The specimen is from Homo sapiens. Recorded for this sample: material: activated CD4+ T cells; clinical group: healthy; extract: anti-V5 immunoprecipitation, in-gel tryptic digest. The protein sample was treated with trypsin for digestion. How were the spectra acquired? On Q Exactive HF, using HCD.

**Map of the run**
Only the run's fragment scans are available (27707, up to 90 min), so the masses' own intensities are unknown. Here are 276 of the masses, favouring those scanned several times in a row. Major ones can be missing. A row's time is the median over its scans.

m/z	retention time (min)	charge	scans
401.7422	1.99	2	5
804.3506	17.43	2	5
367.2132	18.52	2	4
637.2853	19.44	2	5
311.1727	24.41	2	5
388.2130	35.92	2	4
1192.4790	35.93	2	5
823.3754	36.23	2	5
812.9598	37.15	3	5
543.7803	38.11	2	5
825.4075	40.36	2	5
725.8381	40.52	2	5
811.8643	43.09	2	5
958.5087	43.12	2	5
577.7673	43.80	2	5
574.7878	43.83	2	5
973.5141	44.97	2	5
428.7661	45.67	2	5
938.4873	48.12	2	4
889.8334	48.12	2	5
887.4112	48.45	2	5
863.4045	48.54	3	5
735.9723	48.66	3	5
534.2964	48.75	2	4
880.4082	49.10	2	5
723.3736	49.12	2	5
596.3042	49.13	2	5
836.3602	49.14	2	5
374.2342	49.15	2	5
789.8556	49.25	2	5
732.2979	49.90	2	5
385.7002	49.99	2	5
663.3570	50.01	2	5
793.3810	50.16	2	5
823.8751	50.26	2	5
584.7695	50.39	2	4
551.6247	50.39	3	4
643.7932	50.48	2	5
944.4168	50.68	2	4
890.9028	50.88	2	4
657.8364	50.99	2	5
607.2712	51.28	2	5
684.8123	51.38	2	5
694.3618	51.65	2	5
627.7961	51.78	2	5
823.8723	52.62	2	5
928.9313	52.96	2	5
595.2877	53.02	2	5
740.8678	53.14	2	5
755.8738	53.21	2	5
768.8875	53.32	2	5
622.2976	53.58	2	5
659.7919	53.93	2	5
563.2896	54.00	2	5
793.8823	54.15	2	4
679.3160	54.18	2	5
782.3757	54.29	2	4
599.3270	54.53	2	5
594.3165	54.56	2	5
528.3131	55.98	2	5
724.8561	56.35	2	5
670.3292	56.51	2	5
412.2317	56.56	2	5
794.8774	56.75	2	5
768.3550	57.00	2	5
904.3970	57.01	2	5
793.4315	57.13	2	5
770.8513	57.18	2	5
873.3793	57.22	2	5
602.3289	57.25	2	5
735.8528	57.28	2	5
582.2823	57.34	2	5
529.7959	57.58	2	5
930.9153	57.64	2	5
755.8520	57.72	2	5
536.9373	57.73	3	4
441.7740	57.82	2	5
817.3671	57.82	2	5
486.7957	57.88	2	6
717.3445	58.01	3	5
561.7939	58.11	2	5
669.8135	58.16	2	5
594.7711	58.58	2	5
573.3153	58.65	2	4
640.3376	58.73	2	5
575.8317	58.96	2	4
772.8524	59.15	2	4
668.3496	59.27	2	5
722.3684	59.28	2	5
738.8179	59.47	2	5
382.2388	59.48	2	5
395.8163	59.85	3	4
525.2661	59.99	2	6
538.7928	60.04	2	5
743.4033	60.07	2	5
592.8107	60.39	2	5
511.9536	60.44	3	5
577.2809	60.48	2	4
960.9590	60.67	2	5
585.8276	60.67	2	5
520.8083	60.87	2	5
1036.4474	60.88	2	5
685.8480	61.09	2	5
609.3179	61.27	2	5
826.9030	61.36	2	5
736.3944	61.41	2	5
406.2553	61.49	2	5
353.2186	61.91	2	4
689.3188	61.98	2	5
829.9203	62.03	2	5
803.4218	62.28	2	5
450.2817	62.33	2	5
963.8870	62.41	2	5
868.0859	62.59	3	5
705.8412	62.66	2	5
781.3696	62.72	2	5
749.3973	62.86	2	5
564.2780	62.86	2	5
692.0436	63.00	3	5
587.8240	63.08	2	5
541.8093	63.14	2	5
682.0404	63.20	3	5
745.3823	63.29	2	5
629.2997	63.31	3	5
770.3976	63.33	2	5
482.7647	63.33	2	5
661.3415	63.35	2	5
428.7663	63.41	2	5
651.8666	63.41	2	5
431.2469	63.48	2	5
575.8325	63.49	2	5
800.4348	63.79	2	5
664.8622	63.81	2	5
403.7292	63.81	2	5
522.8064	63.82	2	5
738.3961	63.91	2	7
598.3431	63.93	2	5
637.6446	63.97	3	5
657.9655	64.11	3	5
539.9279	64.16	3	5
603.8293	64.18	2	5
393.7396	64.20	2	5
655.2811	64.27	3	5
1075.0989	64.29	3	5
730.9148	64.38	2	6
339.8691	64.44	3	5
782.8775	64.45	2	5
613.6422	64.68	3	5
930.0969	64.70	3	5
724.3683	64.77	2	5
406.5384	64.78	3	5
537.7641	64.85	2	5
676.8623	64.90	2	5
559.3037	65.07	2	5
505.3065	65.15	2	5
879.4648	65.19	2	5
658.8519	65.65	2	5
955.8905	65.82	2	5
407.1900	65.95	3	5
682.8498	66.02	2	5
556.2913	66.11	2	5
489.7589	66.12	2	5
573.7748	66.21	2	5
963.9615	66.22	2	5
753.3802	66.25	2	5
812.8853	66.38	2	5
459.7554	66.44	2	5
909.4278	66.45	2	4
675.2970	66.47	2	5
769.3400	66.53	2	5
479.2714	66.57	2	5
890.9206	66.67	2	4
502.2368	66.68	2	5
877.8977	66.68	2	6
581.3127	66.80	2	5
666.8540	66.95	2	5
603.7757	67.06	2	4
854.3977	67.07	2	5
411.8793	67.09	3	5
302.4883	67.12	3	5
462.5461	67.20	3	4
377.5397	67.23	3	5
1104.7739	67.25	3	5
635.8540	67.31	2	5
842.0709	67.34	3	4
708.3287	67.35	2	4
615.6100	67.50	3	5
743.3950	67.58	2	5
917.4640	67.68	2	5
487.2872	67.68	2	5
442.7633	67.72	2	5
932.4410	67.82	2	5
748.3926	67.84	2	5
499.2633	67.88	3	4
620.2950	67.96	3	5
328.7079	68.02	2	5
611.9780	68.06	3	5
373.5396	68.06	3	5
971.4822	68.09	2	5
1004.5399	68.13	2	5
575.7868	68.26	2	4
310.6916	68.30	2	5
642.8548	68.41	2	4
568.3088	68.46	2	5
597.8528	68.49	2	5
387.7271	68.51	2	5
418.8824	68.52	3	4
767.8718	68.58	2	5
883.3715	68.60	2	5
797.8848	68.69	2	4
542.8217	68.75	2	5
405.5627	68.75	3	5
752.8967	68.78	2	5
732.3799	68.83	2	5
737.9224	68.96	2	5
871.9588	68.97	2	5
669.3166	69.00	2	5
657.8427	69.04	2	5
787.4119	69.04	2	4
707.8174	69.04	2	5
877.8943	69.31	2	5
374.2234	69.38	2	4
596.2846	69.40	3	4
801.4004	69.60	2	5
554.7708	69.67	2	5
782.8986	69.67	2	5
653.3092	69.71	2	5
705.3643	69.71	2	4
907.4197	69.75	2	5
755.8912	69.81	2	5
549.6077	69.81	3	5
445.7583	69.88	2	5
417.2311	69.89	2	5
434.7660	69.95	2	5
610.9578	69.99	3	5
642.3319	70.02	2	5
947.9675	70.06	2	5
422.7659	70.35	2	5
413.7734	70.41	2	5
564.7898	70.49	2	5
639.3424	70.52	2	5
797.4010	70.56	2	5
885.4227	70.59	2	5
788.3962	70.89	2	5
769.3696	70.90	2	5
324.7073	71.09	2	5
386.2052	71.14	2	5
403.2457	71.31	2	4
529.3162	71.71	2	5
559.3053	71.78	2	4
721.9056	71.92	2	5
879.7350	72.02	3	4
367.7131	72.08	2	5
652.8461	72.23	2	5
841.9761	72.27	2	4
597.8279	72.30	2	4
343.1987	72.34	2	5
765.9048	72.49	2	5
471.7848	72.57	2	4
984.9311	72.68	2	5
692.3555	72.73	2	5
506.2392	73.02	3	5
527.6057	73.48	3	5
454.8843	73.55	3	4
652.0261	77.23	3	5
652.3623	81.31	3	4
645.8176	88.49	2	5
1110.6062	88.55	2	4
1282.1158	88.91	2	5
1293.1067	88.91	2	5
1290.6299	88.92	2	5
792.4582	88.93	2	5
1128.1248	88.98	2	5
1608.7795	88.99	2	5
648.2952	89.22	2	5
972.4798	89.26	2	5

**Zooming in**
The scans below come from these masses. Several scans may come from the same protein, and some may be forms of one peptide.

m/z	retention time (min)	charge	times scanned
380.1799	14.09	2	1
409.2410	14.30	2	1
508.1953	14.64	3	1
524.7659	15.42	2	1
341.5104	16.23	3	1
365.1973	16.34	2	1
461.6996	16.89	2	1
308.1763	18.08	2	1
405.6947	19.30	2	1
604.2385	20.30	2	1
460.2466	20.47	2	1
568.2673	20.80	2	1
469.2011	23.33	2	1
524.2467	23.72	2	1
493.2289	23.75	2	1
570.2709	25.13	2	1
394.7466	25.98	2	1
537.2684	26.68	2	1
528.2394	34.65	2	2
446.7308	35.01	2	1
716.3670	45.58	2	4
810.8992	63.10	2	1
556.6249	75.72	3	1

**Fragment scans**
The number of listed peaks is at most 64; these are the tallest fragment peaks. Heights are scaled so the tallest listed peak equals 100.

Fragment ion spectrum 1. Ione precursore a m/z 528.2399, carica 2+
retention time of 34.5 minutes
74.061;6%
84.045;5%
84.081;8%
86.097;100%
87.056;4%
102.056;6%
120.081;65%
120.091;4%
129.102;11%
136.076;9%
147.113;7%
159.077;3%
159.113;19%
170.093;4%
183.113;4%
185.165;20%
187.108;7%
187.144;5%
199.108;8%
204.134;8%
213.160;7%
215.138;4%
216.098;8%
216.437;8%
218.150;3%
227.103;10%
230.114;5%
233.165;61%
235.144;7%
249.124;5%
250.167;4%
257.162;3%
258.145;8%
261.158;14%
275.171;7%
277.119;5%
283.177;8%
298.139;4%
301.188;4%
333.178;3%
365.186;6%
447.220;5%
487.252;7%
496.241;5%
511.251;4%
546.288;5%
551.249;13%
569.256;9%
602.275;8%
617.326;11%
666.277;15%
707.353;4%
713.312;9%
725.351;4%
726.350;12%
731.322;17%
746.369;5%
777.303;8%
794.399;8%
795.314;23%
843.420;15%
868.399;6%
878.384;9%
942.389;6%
Peptide call: LFEDGEM(+15.99)AK (very strong, 99%)
From: Diacylglycerol kinase alpha (DGKA, P23743)
Interpreted peaks:
147.113: y1
218.150: y2
365.186: y3
551.249: y5
666.277: y6
795.314: y7
942.389: y8
261.158: b2
129.102: y1-H2O
301.188: y3-CH4SO
487.252: y5-CH4SO
602.275: y6-CH4SO
731.322: y7-CH4SO
777.303: y7-H2O
878.384: y8-CH4SO
233.165: a2
249.124: int(FE-CO)
277.119: int(FE)
84.045: imm. E-H2O
84.081: imm. K-NH3
86.097: imm. L/I
102.056: imm. E
120.081: imm. F
Looks chimeric with: GGTLTQYEGK (2+, m/z 527.26): y2 204.134, b3 216.098, y3 333.178, y4 496.241, y6 725.351

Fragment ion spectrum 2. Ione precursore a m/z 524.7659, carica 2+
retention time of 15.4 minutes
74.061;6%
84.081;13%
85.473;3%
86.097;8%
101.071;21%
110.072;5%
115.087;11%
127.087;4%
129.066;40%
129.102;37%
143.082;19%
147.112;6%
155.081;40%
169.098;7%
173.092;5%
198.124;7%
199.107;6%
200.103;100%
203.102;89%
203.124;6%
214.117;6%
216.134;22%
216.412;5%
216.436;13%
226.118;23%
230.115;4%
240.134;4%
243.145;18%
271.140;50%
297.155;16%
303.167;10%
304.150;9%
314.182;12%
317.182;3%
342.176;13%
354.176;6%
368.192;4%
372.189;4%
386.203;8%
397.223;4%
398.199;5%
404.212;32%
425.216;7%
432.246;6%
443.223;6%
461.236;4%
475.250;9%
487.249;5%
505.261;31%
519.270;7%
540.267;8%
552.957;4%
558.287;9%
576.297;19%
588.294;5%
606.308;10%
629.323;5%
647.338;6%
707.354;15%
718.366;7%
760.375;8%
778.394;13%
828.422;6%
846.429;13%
Peptide call: GAAAATSSKTPS (very strong, 99%)
From: Leydig cell tumor 10 kDa protein homolog (C19orf53, Q9UNZ5)
Interpreted peaks:
203.102: y2
304.150: y3
432.246: y4
606.308: y6
707.354: y7
778.394: y8
425.216: y9^2
129.066: b2
200.103: b3
271.140: b4
342.176: b5
443.223: b6
846.429: b10
588.294: y6-H2O
760.375: y8-H2O
487.249: y11-H2O^2
828.422: b10-H2O
101.071: a2
243.145: a4
314.182: a5
115.087: int(AA-CO)
143.082: int(AA)
155.081: int(AT-H2O)
173.092: int(AT)
198.124: int(SK-H2O)
199.107: int(TP)
214.117: int(AAA)
216.134: int(SK)
303.167: int(SSK)
317.182: int(SKT)
404.212: int(TSSK)
74.061: imm. T
84.081: imm. K-NH3

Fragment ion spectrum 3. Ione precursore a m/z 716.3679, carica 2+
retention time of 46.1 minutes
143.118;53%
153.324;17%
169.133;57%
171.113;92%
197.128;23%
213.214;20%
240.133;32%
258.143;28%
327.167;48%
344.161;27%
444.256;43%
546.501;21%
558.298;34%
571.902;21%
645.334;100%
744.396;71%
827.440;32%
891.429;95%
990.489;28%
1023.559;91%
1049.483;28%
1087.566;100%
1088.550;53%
Peptide call: VASSPVM(+15.99)VSNPATR (very strong, 99%)
From: Host cell factor 1 (HCFC1, P51610)
Interpreted peaks:
444.256: y4
558.298: y5
645.334: y6
744.396: y7
891.429: y8
990.489: y9
1087.566: y10
171.113: b2
258.143: b3
827.440: y8-CH4SO
1023.559: y10-CH4SO
240.133: b3-H2O
327.167: b4-H2O
143.118: a2
169.133: int(PV-CO)
197.128: int(PV)
344.161: int(PVM(+15.99))

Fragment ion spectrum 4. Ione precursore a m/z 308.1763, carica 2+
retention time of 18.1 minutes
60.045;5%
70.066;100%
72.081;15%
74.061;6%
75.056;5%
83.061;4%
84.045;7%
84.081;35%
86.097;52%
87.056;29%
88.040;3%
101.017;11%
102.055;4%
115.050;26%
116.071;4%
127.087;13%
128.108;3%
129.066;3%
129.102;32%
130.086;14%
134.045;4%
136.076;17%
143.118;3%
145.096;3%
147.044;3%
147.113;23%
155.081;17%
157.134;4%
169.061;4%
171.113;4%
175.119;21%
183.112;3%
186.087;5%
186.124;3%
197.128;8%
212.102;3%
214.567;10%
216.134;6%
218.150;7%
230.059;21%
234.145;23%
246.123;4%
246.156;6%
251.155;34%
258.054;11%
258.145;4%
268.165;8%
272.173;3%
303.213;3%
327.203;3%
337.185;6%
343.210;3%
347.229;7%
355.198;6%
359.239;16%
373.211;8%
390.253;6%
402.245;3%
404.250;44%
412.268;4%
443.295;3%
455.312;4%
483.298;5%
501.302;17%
Peptide call: GGPGLSK (strong, 90%)
From: FYN-binding protein 1 (FYB1, O15117)
Interpreted peaks:
147.113: y1
234.145: y2
347.229: y3
404.250: y4
501.302: y5
251.155: y5^2
115.050: b2
212.102: b3
129.102: y1-H2O
130.086: y1-NH3
216.134: y2-H2O
87.056: a2
127.087: int(GP-CO)
143.118: int(GL-CO)
155.081: int(GP)
171.113: int(GL)
258.145: int(GLS)
268.165: int(PGL)
355.198: int(PGLS)
60.045: imm. S
70.066: imm. P
84.081: imm. K-NH3
86.097: imm. L/I

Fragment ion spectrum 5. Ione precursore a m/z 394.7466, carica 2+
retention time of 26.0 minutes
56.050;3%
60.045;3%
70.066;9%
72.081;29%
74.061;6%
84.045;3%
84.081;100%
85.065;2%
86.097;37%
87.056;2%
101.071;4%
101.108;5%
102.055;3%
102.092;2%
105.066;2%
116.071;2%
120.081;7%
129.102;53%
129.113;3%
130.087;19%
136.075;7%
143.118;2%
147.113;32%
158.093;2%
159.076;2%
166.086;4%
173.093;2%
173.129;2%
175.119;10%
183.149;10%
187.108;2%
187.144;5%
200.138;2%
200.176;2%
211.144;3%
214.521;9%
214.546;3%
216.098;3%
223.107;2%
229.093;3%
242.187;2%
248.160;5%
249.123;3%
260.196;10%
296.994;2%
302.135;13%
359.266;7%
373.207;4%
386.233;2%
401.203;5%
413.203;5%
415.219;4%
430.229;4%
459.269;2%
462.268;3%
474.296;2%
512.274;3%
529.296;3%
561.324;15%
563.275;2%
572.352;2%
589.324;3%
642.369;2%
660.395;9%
Peptide call: KVSDVLK (very strong, 99%)
From: Diacylglycerol kinase alpha (DGKA, P23743)
Interpreted peaks:
147.113: y1
260.196: y2
359.266: y3
474.296: y4
561.324: y5
660.395: y6
430.229: b4
529.296: b5
129.102: y1-H2O
130.087: y1-NH3
242.187: y2-H2O
211.144: b2-NH3
413.203: b4-NH3
512.274: b5-NH3
101.108: a1
200.176: a2
386.233: precursor-NH3^2
302.135: int(VSD)
401.203: int(VSDV)
415.219: int(SDVL)
60.045: imm. S
72.081: imm. V
84.081: imm. K-NH3
86.097: imm. L/I

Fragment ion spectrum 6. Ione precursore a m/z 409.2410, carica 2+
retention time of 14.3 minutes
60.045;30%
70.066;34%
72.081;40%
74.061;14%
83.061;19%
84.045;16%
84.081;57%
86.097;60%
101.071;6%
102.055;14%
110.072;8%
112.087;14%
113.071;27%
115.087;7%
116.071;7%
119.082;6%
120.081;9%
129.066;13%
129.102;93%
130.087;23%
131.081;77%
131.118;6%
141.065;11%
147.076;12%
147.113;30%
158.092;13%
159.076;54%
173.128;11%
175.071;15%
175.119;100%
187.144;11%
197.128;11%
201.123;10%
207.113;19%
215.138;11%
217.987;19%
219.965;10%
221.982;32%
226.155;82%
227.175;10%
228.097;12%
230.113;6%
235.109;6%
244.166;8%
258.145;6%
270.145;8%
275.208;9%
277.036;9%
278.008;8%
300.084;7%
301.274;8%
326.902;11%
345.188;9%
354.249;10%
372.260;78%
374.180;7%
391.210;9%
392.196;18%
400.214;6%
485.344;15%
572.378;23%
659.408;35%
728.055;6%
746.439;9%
Peptide call: ASSSLPKK (very strong, 99%)
From: Leydig cell tumor 10 kDa protein homolog (C19orf53, Q9UNZ5)
Interpreted peaks:
147.113: y1
275.208: y2
372.260: y3
485.344: y4
572.378: y5
659.408: y6
746.439: y7
159.076: b2
129.102: y1-H2O
130.087: y1-NH3
354.249: y3-H2O
141.065: b2-H2O
228.097: b3-H2O
131.081: a2
60.045: imm. S
70.066: imm. P
84.081: imm. K-NH3
86.097: imm. L/I

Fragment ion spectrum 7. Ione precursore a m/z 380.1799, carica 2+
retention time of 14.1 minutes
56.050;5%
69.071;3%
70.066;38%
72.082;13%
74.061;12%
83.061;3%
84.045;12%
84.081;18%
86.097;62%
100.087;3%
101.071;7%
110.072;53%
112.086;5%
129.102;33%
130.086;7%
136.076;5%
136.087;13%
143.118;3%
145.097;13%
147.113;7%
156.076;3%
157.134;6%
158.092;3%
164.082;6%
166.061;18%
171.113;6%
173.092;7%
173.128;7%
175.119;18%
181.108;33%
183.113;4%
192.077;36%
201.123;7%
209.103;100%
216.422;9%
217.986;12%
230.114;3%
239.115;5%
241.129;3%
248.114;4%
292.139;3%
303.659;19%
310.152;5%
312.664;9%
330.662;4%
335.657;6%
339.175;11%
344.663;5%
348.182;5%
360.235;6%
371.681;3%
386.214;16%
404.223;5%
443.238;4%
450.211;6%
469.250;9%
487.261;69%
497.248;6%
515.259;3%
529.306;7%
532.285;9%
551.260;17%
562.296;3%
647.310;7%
Peptide call: AHTGM(+15.99)AR (weak, 60%)
Interpreted peaks:
175.119: y1
450.211: y4
551.260: y5
344.663: y6^2
209.103: b2
310.152: b3
158.092: y1-NH3
386.214: y4-CH4SO
487.261: y5-CH4SO
312.664: y6-CH4SO^2
335.657: y6-H2O^2
292.139: b3-H2O
181.108: a2
348.182: precursor-CH4SO^2
74.061: imm. T
110.072: imm. H
112.086: imm. R-NH3

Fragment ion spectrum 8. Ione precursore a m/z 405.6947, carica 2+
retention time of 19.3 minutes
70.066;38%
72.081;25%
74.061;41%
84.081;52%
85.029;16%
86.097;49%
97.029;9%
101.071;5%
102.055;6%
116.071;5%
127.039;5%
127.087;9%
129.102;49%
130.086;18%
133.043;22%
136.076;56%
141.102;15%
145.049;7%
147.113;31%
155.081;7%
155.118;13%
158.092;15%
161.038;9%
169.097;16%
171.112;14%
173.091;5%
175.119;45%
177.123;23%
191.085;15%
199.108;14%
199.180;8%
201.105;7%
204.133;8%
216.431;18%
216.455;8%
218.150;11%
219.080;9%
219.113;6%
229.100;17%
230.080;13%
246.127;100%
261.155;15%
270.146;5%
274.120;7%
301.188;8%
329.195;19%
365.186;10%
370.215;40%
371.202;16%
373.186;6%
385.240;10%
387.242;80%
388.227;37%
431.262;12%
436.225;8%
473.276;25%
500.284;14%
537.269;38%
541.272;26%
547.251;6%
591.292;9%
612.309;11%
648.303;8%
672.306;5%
Peptide call: C(+57.02)ITAM(+15.99)AK (very strong, 99%)
From: Paxillin (PXN, P49023)
Interpreted peaks:
147.113: y1
218.150: y2
365.186: y3
436.225: y4
537.269: y5
274.120: b2
129.102: y1-H2O
130.086: y1-NH3
301.188: y3-CH4SO
133.043: a1
246.127: a2
74.061: imm. T
84.081: imm. K-NH3
86.097: imm. L/I

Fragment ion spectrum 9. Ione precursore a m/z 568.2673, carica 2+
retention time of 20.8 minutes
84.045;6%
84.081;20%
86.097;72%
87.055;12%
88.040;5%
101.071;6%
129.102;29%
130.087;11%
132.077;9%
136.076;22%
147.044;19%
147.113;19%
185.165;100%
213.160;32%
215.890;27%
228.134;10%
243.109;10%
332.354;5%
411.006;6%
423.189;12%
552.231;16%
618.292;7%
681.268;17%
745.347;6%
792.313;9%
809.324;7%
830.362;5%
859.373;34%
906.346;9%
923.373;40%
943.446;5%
Peptide call: VLNQEEM(+15.99)EK (very strong, 99%)
From: Caspase recruitment domain-containing protein 16 (CARD16, Q5EG05)
Interpreted peaks:
147.113: y1
423.189: y3
552.231: y4
681.268: y5
809.324: y6
923.373: y7
213.160: b2
129.102: y1-H2O
130.087: y1-NH3
792.313: y6-NH3
859.373: y7-CH4SO
906.346: y7-NH3
185.165: a2
228.134: int(LN)
243.109: int(NQ)
84.045: imm. E-H2O
84.081: imm. K-NH3
86.097: imm. L/I
87.055: imm. N
101.071: imm. Q

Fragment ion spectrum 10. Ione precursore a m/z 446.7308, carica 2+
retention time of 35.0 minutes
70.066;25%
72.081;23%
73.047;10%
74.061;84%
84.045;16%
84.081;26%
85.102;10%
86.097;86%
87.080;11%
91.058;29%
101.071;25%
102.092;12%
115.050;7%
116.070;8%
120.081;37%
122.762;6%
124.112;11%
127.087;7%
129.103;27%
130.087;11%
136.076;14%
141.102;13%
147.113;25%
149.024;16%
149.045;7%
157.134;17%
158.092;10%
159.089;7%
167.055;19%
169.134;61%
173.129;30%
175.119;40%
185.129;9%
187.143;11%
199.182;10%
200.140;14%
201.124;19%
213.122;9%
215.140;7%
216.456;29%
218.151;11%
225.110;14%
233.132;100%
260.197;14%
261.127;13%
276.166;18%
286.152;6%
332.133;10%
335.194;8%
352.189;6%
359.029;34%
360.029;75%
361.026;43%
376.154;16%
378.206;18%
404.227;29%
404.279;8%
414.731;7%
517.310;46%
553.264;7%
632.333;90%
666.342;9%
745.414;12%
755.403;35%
Peptide call: M(+15.99)IDIQTR (very strong, 99%)
From: 18S rRNA (guanine-N(7))-methyltransferase (BUD23, O43709)
Interpreted peaks:
175.119: y1
276.166: y2
404.227: y3
517.310: y4
632.333: y5
745.414: y6
261.127: b2
376.154: b3
158.092: y1-NH3
233.132: a2
414.731: precursor-CH4SO^2
74.061: imm. T
84.045: imm. Q-NH3
86.097: imm. L/I
101.071: imm. Q

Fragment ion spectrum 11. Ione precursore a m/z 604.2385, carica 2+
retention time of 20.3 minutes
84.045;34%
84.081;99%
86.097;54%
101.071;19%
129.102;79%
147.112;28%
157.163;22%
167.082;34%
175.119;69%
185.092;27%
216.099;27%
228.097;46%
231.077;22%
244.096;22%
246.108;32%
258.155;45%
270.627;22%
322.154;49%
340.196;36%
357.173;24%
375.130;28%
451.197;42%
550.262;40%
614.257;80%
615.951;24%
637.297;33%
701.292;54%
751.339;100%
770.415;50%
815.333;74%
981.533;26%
Peptide call: SGTM(+15.99)NSYEM(+15.99)R (very strong, 99%)
From: Calpain-2 catalytic subunit (CAPN2, P17655)
Interpreted peaks:
175.119: y1
322.154: y2
451.197: y3
614.257: y4
701.292: y5
815.333: y6
246.108: b3
258.155: y2-CH4SO
550.262: y4-CH4SO
637.297: y5-CH4SO
751.339: y6-CH4SO
228.097: b3-H2O
375.130: b4-H2O
84.045: imm. E-H2O

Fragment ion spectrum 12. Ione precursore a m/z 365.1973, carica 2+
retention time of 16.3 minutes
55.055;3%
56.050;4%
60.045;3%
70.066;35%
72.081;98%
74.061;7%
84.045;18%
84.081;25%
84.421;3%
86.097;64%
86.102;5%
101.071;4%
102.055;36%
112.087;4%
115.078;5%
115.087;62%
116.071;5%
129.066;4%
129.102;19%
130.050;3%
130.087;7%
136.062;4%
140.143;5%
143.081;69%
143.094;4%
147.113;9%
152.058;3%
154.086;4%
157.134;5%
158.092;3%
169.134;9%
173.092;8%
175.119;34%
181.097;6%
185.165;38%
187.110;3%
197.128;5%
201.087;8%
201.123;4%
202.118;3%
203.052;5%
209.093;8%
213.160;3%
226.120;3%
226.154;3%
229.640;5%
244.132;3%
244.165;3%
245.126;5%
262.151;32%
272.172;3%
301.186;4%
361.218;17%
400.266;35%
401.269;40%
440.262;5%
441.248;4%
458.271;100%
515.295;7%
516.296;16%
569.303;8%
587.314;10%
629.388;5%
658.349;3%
Peptide call: AAEPVSR (very strong, 99%)
From: Septin-9 (SEPTIN9, Q9UHD8)
Interpreted peaks:
175.119: y1
262.151: y2
361.218: y3
458.271: y4
229.640: y4^2
587.314: y5
658.349: y6
143.081: b2
158.092: y1-NH3
245.126: y2-NH3
440.262: y4-H2O
441.248: y4-NH3
569.303: y5-H2O
115.087: a2
244.132: a3
169.134: int(PV-CO)
173.092: int(AE-CO)
197.128: int(PV)
201.087: int(AE)
60.045: imm. S
70.066: imm. P
72.081: imm. V
84.045: imm. E-H2O
102.055: imm. E
112.087: imm. R-NH3

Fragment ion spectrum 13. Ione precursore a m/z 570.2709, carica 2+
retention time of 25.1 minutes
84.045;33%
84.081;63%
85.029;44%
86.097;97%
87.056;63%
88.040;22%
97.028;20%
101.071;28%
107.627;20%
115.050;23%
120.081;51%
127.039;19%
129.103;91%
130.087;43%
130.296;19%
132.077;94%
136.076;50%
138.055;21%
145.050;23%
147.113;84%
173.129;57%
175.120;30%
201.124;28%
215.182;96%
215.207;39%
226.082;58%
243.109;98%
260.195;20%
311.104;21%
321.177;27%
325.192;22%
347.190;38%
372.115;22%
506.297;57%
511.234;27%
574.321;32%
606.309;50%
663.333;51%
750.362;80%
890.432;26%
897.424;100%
Peptide call: NQFSGPTSSSK (very strong, 99%)
From: 1-phosphatidylinositol 4,5-bisphosphate phosphodiesterase beta-2 (PLCB2, Q00722)
Interpreted peaks:
147.113: y1
321.177: y3
606.309: y6
663.333: y7
750.362: y8
897.424: y9
243.109: b2
129.103: y1-H2O
130.087: y1-NH3
226.082: b2-NH3
87.056: a1
84.045: imm. Q-NH3
84.081: imm. K-NH3
101.071: imm. Q
120.081: imm. F

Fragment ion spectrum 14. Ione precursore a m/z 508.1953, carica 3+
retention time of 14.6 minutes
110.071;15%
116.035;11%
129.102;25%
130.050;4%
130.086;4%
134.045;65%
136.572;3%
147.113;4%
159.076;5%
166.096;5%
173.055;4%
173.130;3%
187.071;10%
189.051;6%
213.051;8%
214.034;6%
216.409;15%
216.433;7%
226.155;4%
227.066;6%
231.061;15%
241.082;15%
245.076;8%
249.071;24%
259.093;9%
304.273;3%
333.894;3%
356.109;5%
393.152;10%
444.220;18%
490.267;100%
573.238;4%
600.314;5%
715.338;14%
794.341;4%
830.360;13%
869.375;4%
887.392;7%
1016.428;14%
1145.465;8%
Peptide call: KRDAEDDGEEEDD (very strong, 99%)
From: Acidic leucine-rich nuclear phosphoprotein 32 family member E (ANP32E, Q9BTT0)
Interpreted peaks:
134.045: y1
249.071: y2
600.314: b5
715.338: b6
830.360: b7
887.392: b8
1016.428: b9
1145.465: b10
573.238: b10^2
116.035: y1-H2O
231.061: y2-H2O
869.375: b8-H2O

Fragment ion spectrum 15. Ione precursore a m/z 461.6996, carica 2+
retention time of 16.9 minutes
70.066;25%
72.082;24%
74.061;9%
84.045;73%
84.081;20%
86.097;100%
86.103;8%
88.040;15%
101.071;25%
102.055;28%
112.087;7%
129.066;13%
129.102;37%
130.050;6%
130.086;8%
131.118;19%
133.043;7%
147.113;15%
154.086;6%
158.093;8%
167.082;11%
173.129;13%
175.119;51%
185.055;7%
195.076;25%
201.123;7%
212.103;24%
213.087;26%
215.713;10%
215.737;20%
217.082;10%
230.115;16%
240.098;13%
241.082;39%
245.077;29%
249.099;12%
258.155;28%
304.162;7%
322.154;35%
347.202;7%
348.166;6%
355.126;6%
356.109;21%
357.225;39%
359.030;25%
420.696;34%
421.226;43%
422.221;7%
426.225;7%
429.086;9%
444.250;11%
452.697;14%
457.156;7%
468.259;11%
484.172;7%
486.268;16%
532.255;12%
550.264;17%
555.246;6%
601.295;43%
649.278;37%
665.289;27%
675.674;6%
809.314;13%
Peptide call: QEDEVM(+15.99)R (very strong, 99%)
From: Actin-related protein 2/3 complex subunit 3 (ARPC3, O15145)
Interpreted peaks:
175.119: y1
322.154: y2
421.226: y3
550.264: y4
665.289: y5
158.093: y1-NH3
258.155: y2-CH4SO
357.225: y3-CH4SO
486.268: y4-CH4SO
532.255: y4-H2O
601.295: y5-CH4SO
240.098: b2-H2O
241.082: b2-NH3
355.126: b3-H2O
356.109: b3-NH3
484.172: b4-H2O
101.071: a1
230.115: a2
452.697: precursor-H2O^2
72.082: imm. V
84.045: imm. E-H2O
88.040: imm. D
102.055: imm. E
112.087: imm. R-NH3

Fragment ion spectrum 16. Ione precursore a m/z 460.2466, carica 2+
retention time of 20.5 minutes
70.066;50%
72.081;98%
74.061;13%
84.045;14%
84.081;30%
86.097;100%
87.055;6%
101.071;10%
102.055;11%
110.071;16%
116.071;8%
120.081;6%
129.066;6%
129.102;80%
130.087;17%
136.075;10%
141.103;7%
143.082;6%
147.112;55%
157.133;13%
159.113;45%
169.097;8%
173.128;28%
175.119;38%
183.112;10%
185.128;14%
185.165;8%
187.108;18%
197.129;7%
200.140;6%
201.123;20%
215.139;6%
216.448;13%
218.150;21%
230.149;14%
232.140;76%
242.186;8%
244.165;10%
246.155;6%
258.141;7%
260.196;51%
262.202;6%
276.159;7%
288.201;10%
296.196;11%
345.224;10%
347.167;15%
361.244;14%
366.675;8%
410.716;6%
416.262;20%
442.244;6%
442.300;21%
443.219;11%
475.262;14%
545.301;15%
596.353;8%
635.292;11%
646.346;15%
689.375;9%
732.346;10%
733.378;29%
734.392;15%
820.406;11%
Peptide call: VSSTEAVAR (very strong, 99%)
From: Perforin-1 (PRF1, P14222)
Interpreted peaks:
175.119: y1
246.155: y2
345.224: y3
416.262: y4
545.301: y5
646.346: y6
733.378: y7
820.406: y8
410.716: y8^2
187.108: b2
169.097: b2-H2O
159.113: a2
72.081: imm. V
74.061: imm. T
84.045: imm. E-H2O
102.055: imm. E

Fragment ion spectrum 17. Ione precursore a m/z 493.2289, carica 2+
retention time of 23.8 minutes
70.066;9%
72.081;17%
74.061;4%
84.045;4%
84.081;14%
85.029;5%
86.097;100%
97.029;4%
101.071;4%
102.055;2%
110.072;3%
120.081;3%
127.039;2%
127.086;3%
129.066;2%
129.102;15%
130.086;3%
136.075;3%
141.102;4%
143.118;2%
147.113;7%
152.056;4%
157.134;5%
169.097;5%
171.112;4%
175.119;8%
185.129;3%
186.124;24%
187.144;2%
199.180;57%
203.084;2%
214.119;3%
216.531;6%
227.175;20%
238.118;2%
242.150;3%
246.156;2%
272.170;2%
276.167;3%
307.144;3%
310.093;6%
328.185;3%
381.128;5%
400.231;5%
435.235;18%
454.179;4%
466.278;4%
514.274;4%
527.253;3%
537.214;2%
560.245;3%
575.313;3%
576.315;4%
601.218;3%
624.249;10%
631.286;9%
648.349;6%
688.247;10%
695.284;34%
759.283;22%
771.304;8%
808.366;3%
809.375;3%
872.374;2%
Peptide call: LLASM(+15.99)M(+15.99)C(+57.02)K (very strong, 99%)
From: Phosphoribosyl pyrophosphate synthase-associated protein 2 (PRPSAP2, O60256)
Interpreted peaks:
147.113: y1
307.144: y2
454.179: y3
601.218: y4
688.247: y5
759.283: y6
872.374: y7
227.175: b2
129.102: y1-H2O
130.086: y1-NH3
537.214: y4-CH4SO
624.249: y5-CH4SO
695.284: y6-CH4SO
808.366: y7-CH4SO
514.274: b5-H2O
199.180: a2
157.134: int(LA-CO)
185.129: int(LA)
84.081: imm. K-NH3
86.097: imm. L/I
809.375: y7-CH4SO M+1

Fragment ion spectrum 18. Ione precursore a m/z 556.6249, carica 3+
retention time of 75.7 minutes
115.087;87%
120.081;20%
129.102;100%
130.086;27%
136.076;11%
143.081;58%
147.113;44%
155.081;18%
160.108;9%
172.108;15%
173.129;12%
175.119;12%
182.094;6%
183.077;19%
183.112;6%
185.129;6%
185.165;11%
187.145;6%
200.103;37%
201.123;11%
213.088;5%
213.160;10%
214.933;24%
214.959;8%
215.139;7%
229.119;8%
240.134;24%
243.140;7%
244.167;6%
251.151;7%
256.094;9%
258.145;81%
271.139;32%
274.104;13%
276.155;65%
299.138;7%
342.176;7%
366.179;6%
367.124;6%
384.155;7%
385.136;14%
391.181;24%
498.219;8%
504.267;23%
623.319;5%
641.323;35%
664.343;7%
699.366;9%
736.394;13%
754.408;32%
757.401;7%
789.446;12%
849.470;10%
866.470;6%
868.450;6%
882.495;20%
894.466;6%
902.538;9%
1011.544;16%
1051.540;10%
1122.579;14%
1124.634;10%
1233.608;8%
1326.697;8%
Peptide call: AAQASDLEKIHLDEK (very strong, 99%)
From: Transaldolase (TALDO1, P37837)
Interpreted peaks:
147.113: y1
276.155: y2
391.181: y3
504.267: y4
641.323: y5
754.408: y6
882.495: y7
1011.544: y8
1124.634: y9
1326.697: y11
699.366: y12^2
143.081: b2
271.139: b3
342.176: b4
129.102: y1-H2O
130.086: y1-NH3
258.145: y2-H2O
623.319: y5-H2O
736.394: y6-H2O
115.087: a2
172.108: int(AQ-CO)
200.103: int(AQ)
201.123: int(DL-CO)
229.119: int(DL)
251.151: int(IH)
256.094: int(ASD-H2O)
274.104: int(ASD)
366.179: int(HLD)

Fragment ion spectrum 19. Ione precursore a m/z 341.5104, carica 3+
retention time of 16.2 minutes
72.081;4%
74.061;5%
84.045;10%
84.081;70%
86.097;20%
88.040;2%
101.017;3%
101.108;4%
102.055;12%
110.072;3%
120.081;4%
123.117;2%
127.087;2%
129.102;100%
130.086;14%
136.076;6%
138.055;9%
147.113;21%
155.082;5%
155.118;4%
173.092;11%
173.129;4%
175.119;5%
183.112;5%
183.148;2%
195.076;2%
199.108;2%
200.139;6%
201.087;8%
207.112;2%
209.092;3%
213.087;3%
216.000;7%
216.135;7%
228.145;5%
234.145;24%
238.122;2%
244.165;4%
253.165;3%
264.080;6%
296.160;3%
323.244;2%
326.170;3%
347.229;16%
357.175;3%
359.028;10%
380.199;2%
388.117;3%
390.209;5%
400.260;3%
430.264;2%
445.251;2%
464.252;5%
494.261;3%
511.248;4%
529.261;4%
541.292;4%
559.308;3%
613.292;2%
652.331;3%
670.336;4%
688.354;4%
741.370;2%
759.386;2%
Peptide call: AKAEEM(+15.99)LSK (very strong, 99%)
From: Growth factor receptor-bound protein 2 (GRB2, P62993)
Interpreted peaks:
147.113: y1
74.061: y1^2
234.145: y2
347.229: y3
494.261: y4
200.139: b2
529.261: b5
129.102: y1-H2O
130.086: y1-NH3
216.135: y2-H2O
430.264: y4-CH4SO
559.308: y5-CH4SO
688.354: y6-CH4SO
759.386: y7-CH4SO
183.112: b2-NH3
253.165: b3-H2O
127.087: b3-H2O^2
511.248: b5-H2O
84.045: imm. E-H2O
84.081: imm. K-NH3
86.097: imm. L/I
101.108: imm. K
102.055: imm. E

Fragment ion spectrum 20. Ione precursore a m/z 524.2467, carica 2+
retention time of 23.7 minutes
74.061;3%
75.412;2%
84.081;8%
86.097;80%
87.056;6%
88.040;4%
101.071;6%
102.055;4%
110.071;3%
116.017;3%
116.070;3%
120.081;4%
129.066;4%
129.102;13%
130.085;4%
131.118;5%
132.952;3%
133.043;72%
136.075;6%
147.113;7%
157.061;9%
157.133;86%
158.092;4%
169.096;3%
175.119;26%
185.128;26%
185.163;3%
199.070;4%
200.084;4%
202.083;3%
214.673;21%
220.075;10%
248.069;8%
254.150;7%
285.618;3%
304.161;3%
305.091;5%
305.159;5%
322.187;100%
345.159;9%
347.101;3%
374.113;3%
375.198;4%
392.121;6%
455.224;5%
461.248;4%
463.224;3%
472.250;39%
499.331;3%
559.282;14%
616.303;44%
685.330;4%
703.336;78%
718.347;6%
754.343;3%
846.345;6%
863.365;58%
Peptide call: ALC(+57.02)SGSPAER (very strong, 99%)
From: Thymidine phosphorylase (TYMP, P19971)
Interpreted peaks:
175.119: y1
304.161: y2
375.198: y3
472.250: y4
559.282: y5
616.303: y6
703.336: y7
863.365: y8
185.128: b2
345.159: b3
158.092: y1-NH3
455.224: y4-NH3
685.330: y7-H2O
846.345: y8-NH3
157.133: a2
169.096: int(PA)
220.075: int(C(+57.02)S-CO)
248.069: int(C(+57.02)S)
305.091: int(C(+57.02)SG)
392.121: int(C(+57.02)SGS)
86.097: imm. L/I
102.055: imm. E
133.043: imm. C(cam)

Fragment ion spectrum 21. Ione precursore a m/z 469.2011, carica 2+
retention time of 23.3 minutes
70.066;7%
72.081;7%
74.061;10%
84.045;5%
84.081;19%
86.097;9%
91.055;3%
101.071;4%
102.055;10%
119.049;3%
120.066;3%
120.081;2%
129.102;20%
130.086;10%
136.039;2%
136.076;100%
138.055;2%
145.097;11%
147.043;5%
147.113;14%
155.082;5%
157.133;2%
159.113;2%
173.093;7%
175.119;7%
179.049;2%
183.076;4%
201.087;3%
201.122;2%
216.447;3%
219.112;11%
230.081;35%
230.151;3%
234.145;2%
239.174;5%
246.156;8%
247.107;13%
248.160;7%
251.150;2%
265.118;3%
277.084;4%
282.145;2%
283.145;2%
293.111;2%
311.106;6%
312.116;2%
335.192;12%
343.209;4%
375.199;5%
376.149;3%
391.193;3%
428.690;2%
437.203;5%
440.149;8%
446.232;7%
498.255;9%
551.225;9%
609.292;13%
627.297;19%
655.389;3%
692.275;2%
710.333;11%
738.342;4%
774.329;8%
Peptide call: YM(+15.99)EYSTK (very strong, 99%)
From: Diacylglycerol kinase alpha (DGKA, P23743)
Interpreted peaks:
147.113: y1
248.160: y2
335.192: y3
498.255: y4
627.297: y5
774.329: y6
311.106: b2
440.149: b3
129.102: y1-H2O
130.086: y1-NH3
230.151: y2-H2O
609.292: y5-H2O
710.333: y6-CH4SO
247.107: b2-CH4SO
376.149: b3-CH4SO
437.203: precursor-CH4SO^2
265.118: int(EY-CO)
277.084: int(M(+15.99)E)
293.111: int(EY)
74.061: imm. T
84.045: imm. E-H2O
84.081: imm. K-NH3
102.055: imm. E
136.076: imm. Y

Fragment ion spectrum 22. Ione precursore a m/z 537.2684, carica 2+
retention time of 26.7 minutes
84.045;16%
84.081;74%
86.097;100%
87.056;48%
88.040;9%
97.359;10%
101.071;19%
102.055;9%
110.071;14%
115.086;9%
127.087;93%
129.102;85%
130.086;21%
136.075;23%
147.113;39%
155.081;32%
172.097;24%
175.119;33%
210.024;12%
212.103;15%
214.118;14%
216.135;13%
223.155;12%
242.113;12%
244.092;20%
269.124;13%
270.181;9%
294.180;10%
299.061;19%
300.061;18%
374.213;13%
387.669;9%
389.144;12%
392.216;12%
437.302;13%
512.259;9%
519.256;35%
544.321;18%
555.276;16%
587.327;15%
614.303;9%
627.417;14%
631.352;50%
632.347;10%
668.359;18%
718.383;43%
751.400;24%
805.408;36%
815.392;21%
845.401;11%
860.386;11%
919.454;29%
Peptide call: GPNSSSGIQAR (very strong, 99%)
From: FYN-binding protein 1 (FYB1, O15117)
Interpreted peaks:
175.119: y1
374.213: y3
544.321: y5
631.352: y6
718.383: y7
805.408: y8
919.454: y9
155.081: b2
269.124: b3
127.087: a2
84.045: imm. Q-NH3
86.097: imm. L/I
87.056: imm. N
101.071: imm. Q

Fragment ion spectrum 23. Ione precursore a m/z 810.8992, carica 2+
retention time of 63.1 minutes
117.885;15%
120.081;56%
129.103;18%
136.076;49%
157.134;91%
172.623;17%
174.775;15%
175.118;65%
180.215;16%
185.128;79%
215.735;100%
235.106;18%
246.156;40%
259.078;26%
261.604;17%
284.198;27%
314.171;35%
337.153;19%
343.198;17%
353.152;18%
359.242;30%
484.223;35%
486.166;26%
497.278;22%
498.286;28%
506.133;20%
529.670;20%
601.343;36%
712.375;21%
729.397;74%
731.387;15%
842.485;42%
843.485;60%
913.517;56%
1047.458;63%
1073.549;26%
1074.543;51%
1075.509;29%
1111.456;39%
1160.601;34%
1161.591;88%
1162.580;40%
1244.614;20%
Peptide call: ALEM(+15.99)SC(+57.02)AIQNQLAR (strong, 90%)
From: Bargin (BARGIN, Q6ZT62) (or a close relative)
Interpreted peaks:
175.118: y1
246.156: y2
359.242: y3
601.343: y5
729.397: y6
842.485: y7
913.517: y8
1073.549: y9
1160.601: y10
185.128: b2
314.171: b3
712.375: y6-NH3
157.134: a2

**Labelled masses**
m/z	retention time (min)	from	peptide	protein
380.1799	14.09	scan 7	AHTGM(+15.99)AR (uncertain)	-
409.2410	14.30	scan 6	ASSSLPKK	C19orf53
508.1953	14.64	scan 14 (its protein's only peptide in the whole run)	KRDAEDDGEEEDD	ANP32E (rests on one peptide)
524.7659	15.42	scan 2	GAAAATSSKTPS	C19orf53
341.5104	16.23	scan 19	AKAEEM(+15.99)LSK	GRB2
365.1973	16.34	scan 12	AAEPVSR	SEPTIN9
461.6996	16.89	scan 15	QEDEVM(+15.99)R	ARPC3
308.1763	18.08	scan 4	GGPGLSK	FYB1
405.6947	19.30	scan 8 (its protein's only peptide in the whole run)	C(+57.02)ITAM(+15.99)AK	PXN (rests on one peptide)
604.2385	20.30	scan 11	SGTM(+15.99)NSYEM(+15.99)R	CAPN2
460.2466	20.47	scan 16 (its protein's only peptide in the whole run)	VSSTEAVAR	PRF1 (rests on one peptide)
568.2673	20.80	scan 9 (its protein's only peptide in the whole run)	VLNQEEM(+15.99)EK	CARD16 (rests on one peptide)
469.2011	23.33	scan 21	YM(+15.99)EYSTK	DGKA
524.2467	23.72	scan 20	ALC(+57.02)SGSPAER	TYMP
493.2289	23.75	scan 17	LLASM(+15.99)M(+15.99)C(+57.02)K	PRPSAP2
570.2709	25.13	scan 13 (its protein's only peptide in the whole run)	NQFSGPTSSSK	PLCB2 (rests on one peptide)
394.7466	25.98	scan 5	KVSDVLK	DGKA
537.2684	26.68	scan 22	GPNSSSGIQAR	FYB1
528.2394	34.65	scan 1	LFEDGEM(+15.99)AK	DGKA
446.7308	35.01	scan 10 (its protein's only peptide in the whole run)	M(+15.99)IDIQTR	BUD23 (rests on one peptide)
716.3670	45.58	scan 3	VASSPVM(+15.99)VSNPATR	HCFC1
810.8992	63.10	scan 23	ALEM(+15.99)SC(+57.02)AIQNQLAR	BARGIN (or a close relative)
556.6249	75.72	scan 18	AAQASDLEKIHLDEK	TALDO1

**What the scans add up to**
- Scans 1, 5 and 21: 3 peptides of Diacylglycerol kinase alpha (DGKA, P23743). These scans cover residues 19-41 of its 735 residues.
- Scans 2 and 6: 2 peptides of Leydig cell tumor 10 kDa protein homolog (C19orf53, Q9UNZ5). These scans cover residues 69-76 and 88-99 of its 99 residues.
- Scans 4 and 22: 2 peptides of FYN-binding protein 1 (FYB1, O15117). These scans cover residues 25-35 and 271-277 of its 783 residues.